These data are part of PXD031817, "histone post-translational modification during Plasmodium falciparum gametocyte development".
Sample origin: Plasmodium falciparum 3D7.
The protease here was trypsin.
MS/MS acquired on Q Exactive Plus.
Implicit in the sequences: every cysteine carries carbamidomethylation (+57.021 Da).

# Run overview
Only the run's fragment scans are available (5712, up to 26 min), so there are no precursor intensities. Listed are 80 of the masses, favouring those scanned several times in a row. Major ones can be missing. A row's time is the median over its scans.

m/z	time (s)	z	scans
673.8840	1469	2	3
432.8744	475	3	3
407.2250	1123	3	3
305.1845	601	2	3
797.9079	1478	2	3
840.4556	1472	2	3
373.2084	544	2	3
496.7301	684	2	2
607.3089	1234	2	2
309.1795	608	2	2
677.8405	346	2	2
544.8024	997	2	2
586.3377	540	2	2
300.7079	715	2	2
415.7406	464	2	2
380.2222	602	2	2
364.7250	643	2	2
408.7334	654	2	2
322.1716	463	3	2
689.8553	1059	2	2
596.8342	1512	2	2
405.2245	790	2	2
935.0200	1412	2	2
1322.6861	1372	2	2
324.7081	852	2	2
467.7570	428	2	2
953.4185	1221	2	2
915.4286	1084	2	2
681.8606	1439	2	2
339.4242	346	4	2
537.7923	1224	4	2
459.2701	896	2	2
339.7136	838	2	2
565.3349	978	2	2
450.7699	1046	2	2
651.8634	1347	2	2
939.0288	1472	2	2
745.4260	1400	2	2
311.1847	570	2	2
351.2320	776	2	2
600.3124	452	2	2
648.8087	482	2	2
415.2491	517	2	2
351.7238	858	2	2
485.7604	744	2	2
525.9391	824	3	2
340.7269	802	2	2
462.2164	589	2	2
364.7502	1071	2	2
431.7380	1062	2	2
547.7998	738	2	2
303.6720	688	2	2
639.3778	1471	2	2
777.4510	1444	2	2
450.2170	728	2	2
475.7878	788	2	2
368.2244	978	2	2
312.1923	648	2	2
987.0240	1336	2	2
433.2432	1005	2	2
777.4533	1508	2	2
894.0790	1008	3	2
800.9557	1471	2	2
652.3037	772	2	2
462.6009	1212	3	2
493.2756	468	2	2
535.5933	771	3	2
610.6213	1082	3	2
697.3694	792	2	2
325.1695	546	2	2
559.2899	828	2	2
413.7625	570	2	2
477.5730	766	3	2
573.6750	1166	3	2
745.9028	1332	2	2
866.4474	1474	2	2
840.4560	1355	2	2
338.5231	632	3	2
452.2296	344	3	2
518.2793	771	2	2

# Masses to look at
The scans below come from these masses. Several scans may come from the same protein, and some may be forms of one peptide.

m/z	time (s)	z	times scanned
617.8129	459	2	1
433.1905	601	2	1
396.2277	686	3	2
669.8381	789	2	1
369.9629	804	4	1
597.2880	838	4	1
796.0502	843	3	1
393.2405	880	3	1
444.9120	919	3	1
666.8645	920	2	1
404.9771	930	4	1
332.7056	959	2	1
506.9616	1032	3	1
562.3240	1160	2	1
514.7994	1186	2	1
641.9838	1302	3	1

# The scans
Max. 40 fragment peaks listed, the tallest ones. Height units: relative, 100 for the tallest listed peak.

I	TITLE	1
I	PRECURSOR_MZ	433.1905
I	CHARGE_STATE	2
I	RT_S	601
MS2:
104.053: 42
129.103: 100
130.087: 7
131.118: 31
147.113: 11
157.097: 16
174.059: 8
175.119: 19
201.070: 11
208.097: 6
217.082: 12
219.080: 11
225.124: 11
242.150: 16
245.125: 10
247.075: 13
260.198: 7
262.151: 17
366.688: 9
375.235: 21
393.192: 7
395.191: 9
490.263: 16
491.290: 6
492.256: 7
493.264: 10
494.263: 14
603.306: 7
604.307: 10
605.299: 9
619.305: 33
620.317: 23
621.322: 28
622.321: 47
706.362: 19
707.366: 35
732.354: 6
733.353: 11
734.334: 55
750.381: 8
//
Identified fragments:
| m/z | ion |
|---|---|
| 734.334 | y6 |
| 104.053 | imm(M) |
| 619.305 | y5 |
| 375.235 | y3 |
| 175.119 | y1 |
| 262.151 | y2 |
| 490.263 | y4 |
| 247.075 | b2 |
| 219.080 | a2 |
| 245.125 | y2-NH3 |
Suggested sequence: MDEDISR
Match confidence: 99%
Protein: 40S ribosomal protein S10, putative (PF3D7_0719700, Q8IBQ5)

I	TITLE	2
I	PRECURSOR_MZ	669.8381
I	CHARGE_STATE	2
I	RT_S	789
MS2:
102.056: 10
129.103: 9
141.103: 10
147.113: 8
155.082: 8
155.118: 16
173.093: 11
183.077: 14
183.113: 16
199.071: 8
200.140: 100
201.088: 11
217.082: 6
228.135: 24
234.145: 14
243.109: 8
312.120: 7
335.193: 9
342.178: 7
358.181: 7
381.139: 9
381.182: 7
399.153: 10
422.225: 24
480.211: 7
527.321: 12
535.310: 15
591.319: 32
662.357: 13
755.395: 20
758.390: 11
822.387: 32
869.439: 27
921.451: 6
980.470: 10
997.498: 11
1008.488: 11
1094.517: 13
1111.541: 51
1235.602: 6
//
Identified fragments:
| m/z | ion |
|---|---|
| 200.140 | a2 |
| 1111.541 | y10 |
| 869.439 | y8 |
| 228.135 | b2 |
| 422.225 | y4 |
| 755.395 | y7 |
| 535.310 | y5 |
| 234.145 | y2 |
| 1094.517 | y10-NH3 |
| 997.498 | y9 |
| 980.470 | y9-NH3 |
| 335.193 | y3 |
| 129.103 | y1-H2O |
| 243.109 | internal NQ |
| 147.113 | y1 |
| 342.178 | b3 |
Suggested sequence: NINQNGYLSTSK
Match confidence: 99%
Protein: Dolichyl-phosphate-mannose--protein mannosyltransferase, putative (PF3D7_1010700, Q8IJT8)

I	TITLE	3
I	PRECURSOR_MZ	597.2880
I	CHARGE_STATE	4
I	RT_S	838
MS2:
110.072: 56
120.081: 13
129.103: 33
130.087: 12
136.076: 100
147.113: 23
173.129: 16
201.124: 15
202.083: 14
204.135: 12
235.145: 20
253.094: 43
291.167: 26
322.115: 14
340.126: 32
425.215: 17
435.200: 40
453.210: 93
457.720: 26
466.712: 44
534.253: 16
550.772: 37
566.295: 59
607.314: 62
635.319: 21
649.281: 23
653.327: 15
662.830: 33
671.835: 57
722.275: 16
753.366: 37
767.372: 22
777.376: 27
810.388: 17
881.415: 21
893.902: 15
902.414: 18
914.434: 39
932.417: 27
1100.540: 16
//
Identified fragments:
| m/z | ion |
|---|---|
| 136.076 | imm(Y) |
| 453.210 | b4 |
| 607.314 | y11²⁺ |
| 566.295 | b5 |
| 671.835 | y12²⁺ |
| 110.072 | imm(H) |
| 253.094 | b2 |
| 435.200 | b4-H2O |
| 914.434 | y8 |
| 550.772 | y10²⁺ |
| 753.366 | y13²⁺ |
| 662.830 | y12-H2O²⁺ |
| 129.103 | y1-H2O |
| 340.126 | b3 |
| 777.376 | y7 |
| 457.720 | y8²⁺ |
| 291.167 | y3 |
| 649.281 | y6 |
| 147.113 | y1 |
| 767.372 | b7 |
| 635.319 | b6-H2O |
| 881.415 | b8 |
| 902.414 | y16-NH3²⁺ |
| 425.215 | a4 |
| 810.388 | y14²⁺ |
| 173.129 | internal SI-CO |
| 534.253 | y5 |
| 1100.540 | y10 |
| 201.124 | internal SI |
| 653.327 | b6 |
| 322.115 | b3-H2O |
| 202.083 | internal SN |
| 130.087 | y1-NH3 |
| 204.135 | y2 |
Suggested sequence: HDSILSNNYELSVHKDNESGK
Match confidence: 99%
Protein: Dolichyl-phosphate-mannose--protein mannosyltransferase, putative (PF3D7_1010700, Q8IJT8)

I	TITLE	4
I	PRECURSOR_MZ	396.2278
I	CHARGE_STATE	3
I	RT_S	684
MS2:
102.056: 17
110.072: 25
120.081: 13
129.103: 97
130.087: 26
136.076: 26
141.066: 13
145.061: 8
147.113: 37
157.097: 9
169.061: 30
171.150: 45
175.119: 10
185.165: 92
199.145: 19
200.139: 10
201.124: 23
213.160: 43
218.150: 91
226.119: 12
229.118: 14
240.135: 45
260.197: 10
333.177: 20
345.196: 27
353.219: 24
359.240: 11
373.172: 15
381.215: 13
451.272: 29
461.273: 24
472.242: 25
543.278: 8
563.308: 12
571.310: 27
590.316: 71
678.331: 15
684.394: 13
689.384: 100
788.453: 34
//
Identified fragments:
| m/z | ion |
|---|---|
| 689.384 | y6 |
| 129.103 | y1-H2O |
| 185.165 | internal VI-CO |
| 218.150 | y2 |
| 590.316 | y5 |
| 171.150 | internal VV-CO |
| 213.160 | internal VI |
| 147.113 | y1 |
| 788.453 | y7 |
| 169.061 | b2-H2O |
| 451.272 | y8²⁺ |
| 345.196 | y6²⁺ |
| 130.087 | y1-NH3 |
| 472.242 | internal VEKD |
| 461.273 | y4 |
| 201.124 | y2-NH3 |
| 333.177 | y3 |
| 199.145 | internal VV |
| 102.056 | a1 |
| 373.172 | internal EKD |
| 229.118 | internal VE |
| 381.215 | b4-H2O |
| 200.139 | y2-H2O |
| 157.097 | internal GV |
Suggested sequence: EGVIVVEKDAK
Match confidence: 99%
Protein: 40S ribosomal protein S10, putative (PF3D7_0719700, Q8IBQ5)

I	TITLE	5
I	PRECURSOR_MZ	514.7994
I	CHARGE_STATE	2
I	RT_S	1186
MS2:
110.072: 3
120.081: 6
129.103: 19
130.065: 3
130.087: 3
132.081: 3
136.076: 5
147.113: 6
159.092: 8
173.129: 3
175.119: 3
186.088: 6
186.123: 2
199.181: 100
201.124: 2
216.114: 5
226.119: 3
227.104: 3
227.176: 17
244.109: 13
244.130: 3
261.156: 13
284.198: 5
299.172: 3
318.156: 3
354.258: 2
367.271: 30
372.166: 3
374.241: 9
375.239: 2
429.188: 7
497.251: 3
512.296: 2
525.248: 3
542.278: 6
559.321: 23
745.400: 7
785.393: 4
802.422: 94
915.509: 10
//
Identified fragments:
| m/z | ion |
|---|---|
| 199.181 | a2 |
| 802.422 | y7 |
| 559.321 | y5 |
| 129.103 | y1-H2O |
| 227.176 | b2 |
| 261.156 | y2 |
| 244.109 | internal GW |
| 915.509 | y8 |
| 374.241 | y3 |
| 159.092 | imm(W) |
| 745.400 | y6 |
| 429.188 | internal GWGQ |
| 147.113 | y1 |
| 186.088 | internal GQ |
| 216.114 | internal GW-CO |
| 284.198 | b3 |
| 785.393 | y7-NH3 |
| 130.087 | y1-NH3 |
| 372.166 | internal WGQ |
| 299.172 | internal GQI |
| 244.130 | y2-NH3 |
Suggested sequence: LIGWGQINK
Match confidence: 99%
Protein: protein-synthesizing GTPase (PF3D7_1410600, Q8ILY9)

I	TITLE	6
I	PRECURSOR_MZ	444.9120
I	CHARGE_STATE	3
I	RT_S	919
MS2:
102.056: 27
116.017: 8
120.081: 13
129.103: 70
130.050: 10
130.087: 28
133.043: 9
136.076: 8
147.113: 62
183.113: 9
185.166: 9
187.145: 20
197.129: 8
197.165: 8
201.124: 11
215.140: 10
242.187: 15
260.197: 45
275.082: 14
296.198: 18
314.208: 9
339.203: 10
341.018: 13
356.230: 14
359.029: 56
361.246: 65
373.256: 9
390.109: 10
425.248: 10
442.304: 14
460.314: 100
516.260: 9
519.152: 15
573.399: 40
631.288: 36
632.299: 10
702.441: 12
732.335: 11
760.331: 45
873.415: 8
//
Identified fragments:
| m/z | ion |
|---|---|
| 460.314 | y4 |
| 129.103 | y1-H2O |
| 361.246 | y3 |
| 147.113 | y1 |
| 260.197 | y2 |
| 760.331 | b6 |
| 573.399 | y5 |
| 631.288 | b5 |
| 130.087 | y1-NH3 |
| 102.056 | imm(E) |
| 187.145 | internal TL-CO |
| 296.198 | internal IVT-H2O |
| 242.187 | b2 |
| 519.152 | internal NCDE |
| 275.082 | internal NC |
| 442.304 | y4-H2O |
| 356.230 | b3 |
| 702.441 | y6 |
| 201.124 | internal VT |
| 732.335 | a6 |
| 339.203 | b3-NH3 |
| 215.140 | internal TL |
| 390.109 | internal NCD |
| 314.208 | internal IVT |
| 516.260 | b4 |
| 183.113 | internal VT-H2O |
| 133.043 | imm(C(cam)) |
| 873.415 | b7 |
| 197.129 | internal TL-H2O |
Suggested sequence: KINCDEIVTLK
Match confidence: 99%
Protein: Dolichyl-phosphate-mannose--protein mannosyltransferase, putative (PF3D7_1010700, Q8IJT8)

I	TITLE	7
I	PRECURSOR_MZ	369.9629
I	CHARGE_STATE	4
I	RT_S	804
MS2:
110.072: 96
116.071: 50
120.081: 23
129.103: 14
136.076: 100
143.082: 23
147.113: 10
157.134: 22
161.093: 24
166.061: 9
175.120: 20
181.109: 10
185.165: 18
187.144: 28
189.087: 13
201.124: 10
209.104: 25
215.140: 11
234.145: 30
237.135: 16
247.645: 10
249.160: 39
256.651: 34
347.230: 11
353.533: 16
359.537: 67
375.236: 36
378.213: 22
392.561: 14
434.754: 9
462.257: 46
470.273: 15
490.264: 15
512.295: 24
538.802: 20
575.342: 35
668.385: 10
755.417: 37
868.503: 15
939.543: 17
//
Identified fragments:
| m/z | ion |
|---|---|
| 110.072 | imm(H) |
| 359.537 | y10³⁺ |
| 755.417 | y7 |
| 375.236 | y3 |
| 256.651 | y4²⁺ |
| 187.144 | internal TL-CO |
| 209.104 | internal HA |
| 512.295 | y4 |
| 161.093 | a2 |
| 378.213 | y7²⁺ |
| 175.120 | y1 |
| 538.802 | y10²⁺ |
| 939.543 | y9 |
| 237.135 | internal VH |
| 868.503 | y8 |
| 470.273 | y9²⁺ |
| 392.561 | y11³⁺ |
| 189.087 | b2 |
| 215.140 | internal TL |
| 668.385 | y6 |
| 247.645 | y4-H2O²⁺ |
| 181.109 | internal HA-CO |
| 201.124 | internal IS |
| 434.754 | y8²⁺ |
Suggested sequence: STLVHAISGVHTVR
Match confidence: 99%
Protein: protein-synthesizing GTPase (PF3D7_1410600, Q8ILY9)

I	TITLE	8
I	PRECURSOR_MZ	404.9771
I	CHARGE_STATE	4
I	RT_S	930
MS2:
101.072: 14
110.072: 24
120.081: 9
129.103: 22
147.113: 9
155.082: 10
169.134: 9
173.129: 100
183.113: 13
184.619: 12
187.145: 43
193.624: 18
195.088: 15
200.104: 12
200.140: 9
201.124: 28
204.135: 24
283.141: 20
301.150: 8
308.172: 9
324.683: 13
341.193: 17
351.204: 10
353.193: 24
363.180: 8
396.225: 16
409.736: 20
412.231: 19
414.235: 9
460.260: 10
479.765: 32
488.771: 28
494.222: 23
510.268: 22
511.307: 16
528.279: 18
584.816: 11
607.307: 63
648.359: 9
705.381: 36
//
Identified fragments:
| m/z | ion |
|---|---|
| 705.381 | y7 |
| 479.765 | y10-H2O²⁺ |
| 488.771 | y10²⁺ |
| 353.193 | y7²⁺ |
| 110.072 | imm(H) |
| 204.135 | y2 |
| 510.268 | b5-H2O |
| 129.103 | y1-H2O |
| 409.736 | y8²⁺ |
| 283.141 | b3-H2O |
| 412.231 | y4 |
| 528.279 | b5 |
| 341.193 | y3 |
| 396.225 | b4-H2O |
| 195.088 | internal GH |
| 101.072 | a1 |
| 324.683 | y6²⁺ |
| 200.104 | b2 |
| 460.260 | y9²⁺ |
| 414.235 | b4 |
| 147.113 | y1 |
| 648.359 | y6 |
| 308.172 | internal IGH |
| 301.150 | b3 |
Suggested sequence: QATINLGTIGHVAHGK
Match confidence: 95%
Protein: protein-synthesizing GTPase (PF3D7_1410600, Q8ILY9)

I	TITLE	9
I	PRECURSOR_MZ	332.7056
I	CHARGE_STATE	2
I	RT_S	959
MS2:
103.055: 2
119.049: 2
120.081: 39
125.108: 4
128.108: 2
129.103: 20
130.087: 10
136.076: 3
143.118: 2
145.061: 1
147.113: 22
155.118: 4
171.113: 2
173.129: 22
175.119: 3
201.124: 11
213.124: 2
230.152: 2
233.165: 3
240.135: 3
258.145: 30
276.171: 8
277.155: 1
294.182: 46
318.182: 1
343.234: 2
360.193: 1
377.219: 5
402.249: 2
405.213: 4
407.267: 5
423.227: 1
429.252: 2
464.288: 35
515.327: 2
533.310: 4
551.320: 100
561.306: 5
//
Identified fragments: none made
Suggested sequence: no reliable match

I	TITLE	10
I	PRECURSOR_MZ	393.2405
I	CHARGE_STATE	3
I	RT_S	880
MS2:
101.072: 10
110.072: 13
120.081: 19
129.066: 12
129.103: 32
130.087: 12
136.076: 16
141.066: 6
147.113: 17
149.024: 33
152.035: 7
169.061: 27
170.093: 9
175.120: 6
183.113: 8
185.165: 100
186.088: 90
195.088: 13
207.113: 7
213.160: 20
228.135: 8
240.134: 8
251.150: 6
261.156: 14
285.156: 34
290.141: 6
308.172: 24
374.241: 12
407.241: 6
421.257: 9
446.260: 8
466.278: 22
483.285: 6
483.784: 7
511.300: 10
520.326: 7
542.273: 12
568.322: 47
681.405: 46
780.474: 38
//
Identified fragments:
| m/z | ion |
|---|---|
| 185.165 | a2 |
| 186.088 | internal GQ |
| 568.322 | y5 |
| 681.405 | y6 |
| 780.474 | y7 |
| 285.156 | internal VGQ |
| 129.103 | y1-H2O |
| 308.172 | internal IGH |
| 213.160 | b2 |
| 147.113 | y1 |
| 261.156 | y2 |
| 195.088 | internal GH |
| 110.072 | imm(H) |
| 374.241 | y3 |
| 130.087 | y1-NH3 |
| 511.300 | y4 |
| 101.072 | imm(Q) |
| 421.257 | internal IGHL |
| 446.260 | y8-NH3²⁺ |
| 228.135 | internal QV |
| 483.784 | y9²⁺ iso1 |
| 251.150 | internal HL |
| 483.285 | y9²⁺ |
| 407.241 | internal VIGH |
Suggested sequence: LVGQVIGHLNK
Match confidence: 99%
Protein: protein-synthesizing GTPase (PF3D7_1410600, Q8ILY9)

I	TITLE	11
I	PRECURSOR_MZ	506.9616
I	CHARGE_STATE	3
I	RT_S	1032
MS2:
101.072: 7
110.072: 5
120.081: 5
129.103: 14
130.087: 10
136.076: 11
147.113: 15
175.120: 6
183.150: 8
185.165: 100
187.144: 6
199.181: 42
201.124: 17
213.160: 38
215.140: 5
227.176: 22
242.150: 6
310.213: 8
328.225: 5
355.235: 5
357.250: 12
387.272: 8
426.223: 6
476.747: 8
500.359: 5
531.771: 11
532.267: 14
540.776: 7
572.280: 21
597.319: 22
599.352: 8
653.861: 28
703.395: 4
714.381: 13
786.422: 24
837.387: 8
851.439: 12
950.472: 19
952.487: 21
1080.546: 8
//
Identified fragments:
| m/z | ion |
|---|---|
| 185.165 | a2 |
| 199.181 | internal IL-CO |
| 213.160 | b2 |
| 653.861 | y12²⁺ |
| 227.176 | internal IL |
| 597.319 | y11²⁺ |
| 952.487 | y9 |
| 147.113 | y1 |
| 532.267 | y10-NH3²⁺ |
| 129.103 | y1-H2O |
| 714.381 | y7 |
| 851.439 | y8 |
| 357.250 | y3 |
| 531.771 | y10-H2O²⁺ |
| 130.087 | y1-NH3 |
| 599.352 | y6 |
| 1080.546 | y10 |
| 476.747 | y9²⁺ |
| 101.072 | imm(Q) |
| 540.776 | y10²⁺ |
| 242.150 | internal LQ |
| 426.223 | y8²⁺ |
| 110.072 | imm(H) |
| 355.235 | internal ILQ |
| 703.395 | y13²⁺ |
Suggested sequence: LVILQTHDAGNPIK
Match confidence: 99%
Protein: Superoxide dismutase [Fe] (SODB, Q8IAY6)

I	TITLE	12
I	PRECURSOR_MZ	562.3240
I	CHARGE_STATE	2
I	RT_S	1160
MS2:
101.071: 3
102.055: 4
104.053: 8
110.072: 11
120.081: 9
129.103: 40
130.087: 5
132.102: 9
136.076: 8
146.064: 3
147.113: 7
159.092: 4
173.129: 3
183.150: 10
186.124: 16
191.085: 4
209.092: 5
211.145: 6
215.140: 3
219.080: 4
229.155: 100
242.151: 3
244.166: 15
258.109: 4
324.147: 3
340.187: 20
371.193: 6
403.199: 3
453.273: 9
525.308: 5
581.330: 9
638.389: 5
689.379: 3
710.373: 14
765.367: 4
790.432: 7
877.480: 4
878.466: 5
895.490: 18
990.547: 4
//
Identified fragments:
| m/z | ion |
|---|---|
| 229.155 | y2 |
| 340.187 | y3-H2O |
| 895.490 | b8 |
| 186.124 | b2 |
| 710.373 | y6-H2O |
| 581.330 | y5-H2O |
| 132.102 | y1 |
| 453.273 | internal PLEL |
| 211.145 | y2-H2O |
| 371.193 | internal ELQ |
| 878.466 | b8-NH3 |
| 525.308 | b5 |
| 638.389 | b6 |
| 877.480 | b8-H2O |
| 102.055 | imm(E) |
| 258.109 | internal QE |
| 242.151 | internal LQ |
| 101.071 | imm(Q) |
Suggested sequence: GKPLELQEPI
Match confidence: 99%
Protein: protein-synthesizing GTPase (PF3D7_1410600, Q8ILY9)

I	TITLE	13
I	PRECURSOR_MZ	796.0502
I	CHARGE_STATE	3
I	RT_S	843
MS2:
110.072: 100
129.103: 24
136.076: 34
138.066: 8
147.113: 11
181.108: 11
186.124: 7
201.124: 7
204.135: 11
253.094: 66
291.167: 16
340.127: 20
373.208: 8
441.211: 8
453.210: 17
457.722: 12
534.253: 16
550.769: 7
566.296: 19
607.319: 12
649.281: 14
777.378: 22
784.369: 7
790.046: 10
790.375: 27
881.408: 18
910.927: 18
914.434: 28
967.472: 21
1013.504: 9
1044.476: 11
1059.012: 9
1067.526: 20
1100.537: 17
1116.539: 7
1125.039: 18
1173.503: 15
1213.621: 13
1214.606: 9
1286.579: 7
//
Same neutral mass as scan 3, at another charge and at about the same time. Recurring here: scan 3's y5, y6, y7, y8, y8²⁺, y10, y10²⁺ and y11²⁺.
Identified fragments:
| m/z | ion |
|---|---|
| 110.072 | imm(H) |
| 253.094 | b2 |
| 136.076 | imm(Y) |
| 914.434 | y8 |
| 790.375 | precursor-NH3³⁺ |
| 129.103 | y1-H2O |
| 777.378 | y7 |
| 967.472 | y17²⁺ |
| 1067.526 | y19²⁺ |
| 340.127 | b3 |
| 566.296 | b5 |
| 910.927 | y16²⁺ |
| 881.408 | b8 |
| 1125.039 | y20²⁺ |
| 1100.537 | y10 |
| 453.210 | b4 |
| 291.167 | y3 |
| 534.253 | y5 |
| 649.281 | y6 |
| 1213.621 | y11 |
| 457.722 | y8²⁺ |
| 607.319 | y11²⁺ |
| 1044.476 | b9 |
| 147.113 | y1 |
| 204.135 | y2 |
| 790.046 | precursor-H2O³⁺ |
| 1013.504 | y9 |
| 1059.012 | y19-NH3²⁺ |
| 441.211 | b8²⁺ |
| 201.124 | internal SI |
| 550.769 | y10²⁺ |
| 186.124 | y2-H2O |
Suggested sequence: HDSILSNNYELSVHKDNESGK
Match confidence: 99%
Protein: Dolichyl-phosphate-mannose--protein mannosyltransferase, putative (PF3D7_1010700, Q8IJT8)

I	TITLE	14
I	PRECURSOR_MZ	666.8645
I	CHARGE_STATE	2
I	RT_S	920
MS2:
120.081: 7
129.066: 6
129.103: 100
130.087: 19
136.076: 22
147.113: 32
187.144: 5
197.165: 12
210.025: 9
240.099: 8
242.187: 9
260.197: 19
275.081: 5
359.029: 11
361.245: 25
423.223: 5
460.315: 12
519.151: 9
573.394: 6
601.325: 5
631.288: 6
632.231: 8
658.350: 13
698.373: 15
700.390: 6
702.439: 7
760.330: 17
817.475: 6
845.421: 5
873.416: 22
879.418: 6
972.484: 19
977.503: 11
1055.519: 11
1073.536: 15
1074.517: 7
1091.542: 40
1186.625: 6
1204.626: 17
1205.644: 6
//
Same neutral mass as scan 6, at another charge and at about the same time. The peaks in common include that scan's b6, b7, y1, y2, y3, y4, y5 and y6.
Identified fragments:
| m/z | ion |
|---|---|
| 129.103 | y1-H2O |
| 1091.542 | y9 |
| 147.113 | y1 |
| 361.245 | y3 |
| 873.416 | b7 |
| 260.197 | y2 |
| 972.484 | b8 |
| 130.087 | y1-NH3 |
| 1204.626 | y10 |
| 760.330 | b6 |
| 1073.536 | b9 |
| 658.350 | precursor-NH3²⁺ |
| 460.315 | y4 |
| 977.503 | y8 |
| 1055.519 | b9-H2O |
| 242.187 | b2 |
| 519.151 | internal NCDE |
| 1074.517 | y9-NH3 |
| 702.439 | y6 |
| 1186.625 | b10 |
| 573.394 | y5 |
| 817.475 | y7 |
| 631.288 | b5 |
| 845.421 | a7 |
| 275.081 | internal NC |
Suggested sequence: KINCDEIVTLK
Match confidence: 99%
Protein: Dolichyl-phosphate-mannose--protein mannosyltransferase, putative (PF3D7_1010700, Q8IJT8)

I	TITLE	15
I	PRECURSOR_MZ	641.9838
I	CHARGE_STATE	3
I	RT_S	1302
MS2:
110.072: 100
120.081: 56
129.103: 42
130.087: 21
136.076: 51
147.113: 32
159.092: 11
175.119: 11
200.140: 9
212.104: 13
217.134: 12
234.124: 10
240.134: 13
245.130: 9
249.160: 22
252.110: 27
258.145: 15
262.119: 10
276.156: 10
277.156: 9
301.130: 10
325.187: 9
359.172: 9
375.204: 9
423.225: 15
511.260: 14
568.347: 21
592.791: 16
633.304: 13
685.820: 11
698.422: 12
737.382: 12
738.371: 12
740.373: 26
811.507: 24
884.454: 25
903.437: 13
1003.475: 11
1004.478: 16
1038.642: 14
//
Identified fragments:
| m/z | ion |
|---|---|
| 110.072 | imm(H) |
| 120.081 | imm(F) |
| 136.076 | imm(Y) |
| 129.103 | y1-H2O |
| 147.113 | y1 |
| 252.110 | b2 |
| 740.373 | b6 |
| 884.454 | y7 |
| 130.087 | y1-NH3 |
| 592.791 | y9²⁺ |
| 1004.478 | y8-NH3 |
| 423.225 | y3 |
| 258.145 | y2-H2O |
| 511.260 | y8²⁺ |
| 903.437 | b7 |
| 737.382 | y6 |
| 685.820 | b11-H2O²⁺ |
| 301.130 | internal YH |
| 234.124 | internal NF-CO |
| 262.119 | internal NF |
| 276.156 | y2 |
| 375.204 | internal NFL |
Suggested sequence: HNFLLDYHFNSIFEK
Match confidence: 99%
Protein: Rhoptry-associated protein 1 (PF3D7_1410400, Q8ILZ1)

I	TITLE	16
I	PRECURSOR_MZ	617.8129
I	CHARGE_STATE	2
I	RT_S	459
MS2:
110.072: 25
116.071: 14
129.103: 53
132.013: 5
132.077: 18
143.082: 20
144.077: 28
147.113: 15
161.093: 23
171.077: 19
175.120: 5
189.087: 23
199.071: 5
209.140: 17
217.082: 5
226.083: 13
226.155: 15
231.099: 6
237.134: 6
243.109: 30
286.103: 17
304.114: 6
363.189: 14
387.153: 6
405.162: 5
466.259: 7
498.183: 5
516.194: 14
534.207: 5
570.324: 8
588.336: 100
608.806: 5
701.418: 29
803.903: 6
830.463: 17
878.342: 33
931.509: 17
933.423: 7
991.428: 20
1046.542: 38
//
Identified fragments:
| m/z | ion |
|---|---|
| 588.336 | y5 |
| 129.103 | y1-H2O |
| 1046.542 | y9 |
| 701.418 | y6 |
| 189.087 | b2 |
| 161.093 | a2 |
| 171.077 | b2-H2O |
| 931.509 | y8 |
| 830.463 | y7 |
| 286.103 | b3-H2O |
| 147.113 | y1 |
| 226.155 | internal PK |
| 516.194 | b5-H2O |
| 363.189 | y3 |
| 570.324 | y5-H2O |
| 466.259 | y8²⁺ |
| 231.099 | internal TE |
| 387.153 | b4-H2O |
| 304.114 | b3 |
| 199.071 | internal TD-H2O |
| 534.207 | b5 |
| 608.806 | precursor-H2O²⁺ |
| 405.162 | b4 |
| 217.082 | internal TD |
Suggested sequence: STDTEIPKSEK
Match confidence: 99%
Protein: Proteasome subunit alpha type (PF3D7_1353800, Q8IDG3)

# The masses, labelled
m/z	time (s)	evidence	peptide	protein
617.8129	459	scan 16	STDTEIPKSEK	Proteasome subunit alpha type (Q8IDG3)
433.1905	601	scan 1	MDEDISR	40S ribosomal protein S10, putative (Q8IBQ5)
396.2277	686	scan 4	EGVIVVEKDAK	40S ribosomal protein S10, putative (Q8IBQ5)
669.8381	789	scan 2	NINQNGYLSTSK	Dolichyl-phosphate-mannose--protein mannosyltransferase, putative (Q8IJT8)
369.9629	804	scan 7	STLVHAISGVHTVR	protein-synthesizing GTPase (Q8ILY9)
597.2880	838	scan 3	HDSILSNNYELSVHKDNESGK	Dolichyl-phosphate-mannose--protein mannosyltransferase, putative (Q8IJT8)
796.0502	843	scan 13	HDSILSNNYELSVHKDNESGK	Dolichyl-phosphate-mannose--protein mannosyltransferase, putative (Q8IJT8)
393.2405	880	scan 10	LVGQVIGHLNK	protein-synthesizing GTPase (Q8ILY9)
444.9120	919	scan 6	KINCDEIVTLK	Dolichyl-phosphate-mannose--protein mannosyltransferase, putative (Q8IJT8)
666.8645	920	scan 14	KINCDEIVTLK	Dolichyl-phosphate-mannose--protein mannosyltransferase, putative (Q8IJT8)
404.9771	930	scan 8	QATINLGTIGHVAHGK	protein-synthesizing GTPase (Q8ILY9)
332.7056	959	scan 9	unknown	-
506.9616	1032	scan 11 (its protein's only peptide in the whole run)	LVILQTHDAGNPIK	SODB (rests on one peptide)
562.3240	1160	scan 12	GKPLELQEPI	protein-synthesizing GTPase (Q8ILY9)
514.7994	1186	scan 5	LIGWGQINK	protein-synthesizing GTPase (Q8ILY9)
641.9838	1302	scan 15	HNFLLDYHFNSIFEK	Rhoptry-associated protein 1 (Q8ILZ1)

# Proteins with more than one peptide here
- Scans 1 and 4: 2 peptides of 40S ribosomal protein S10, putative (PF3D7_0719700, Q8IBQ5). These scans cover residues 29-39 and 113-119 of its 137 residues.
- Scans 2, 3, 6, 13 and 14: 3 peptides of Dolichyl-phosphate-mannose--protein mannosyltransferase, putative (PF3D7_1010700, Q8IJT8). These scans cover residues 87-97, 110-130 and 154-165 of its 223 residues.
- Scans 5, 7, 8, 10 and 12: 5 peptides of protein-synthesizing GTPase (PF3D7_1410600, Q8ILY9). These scans cover residues 33-62, 347-357 and 447-465 of its 465 residues.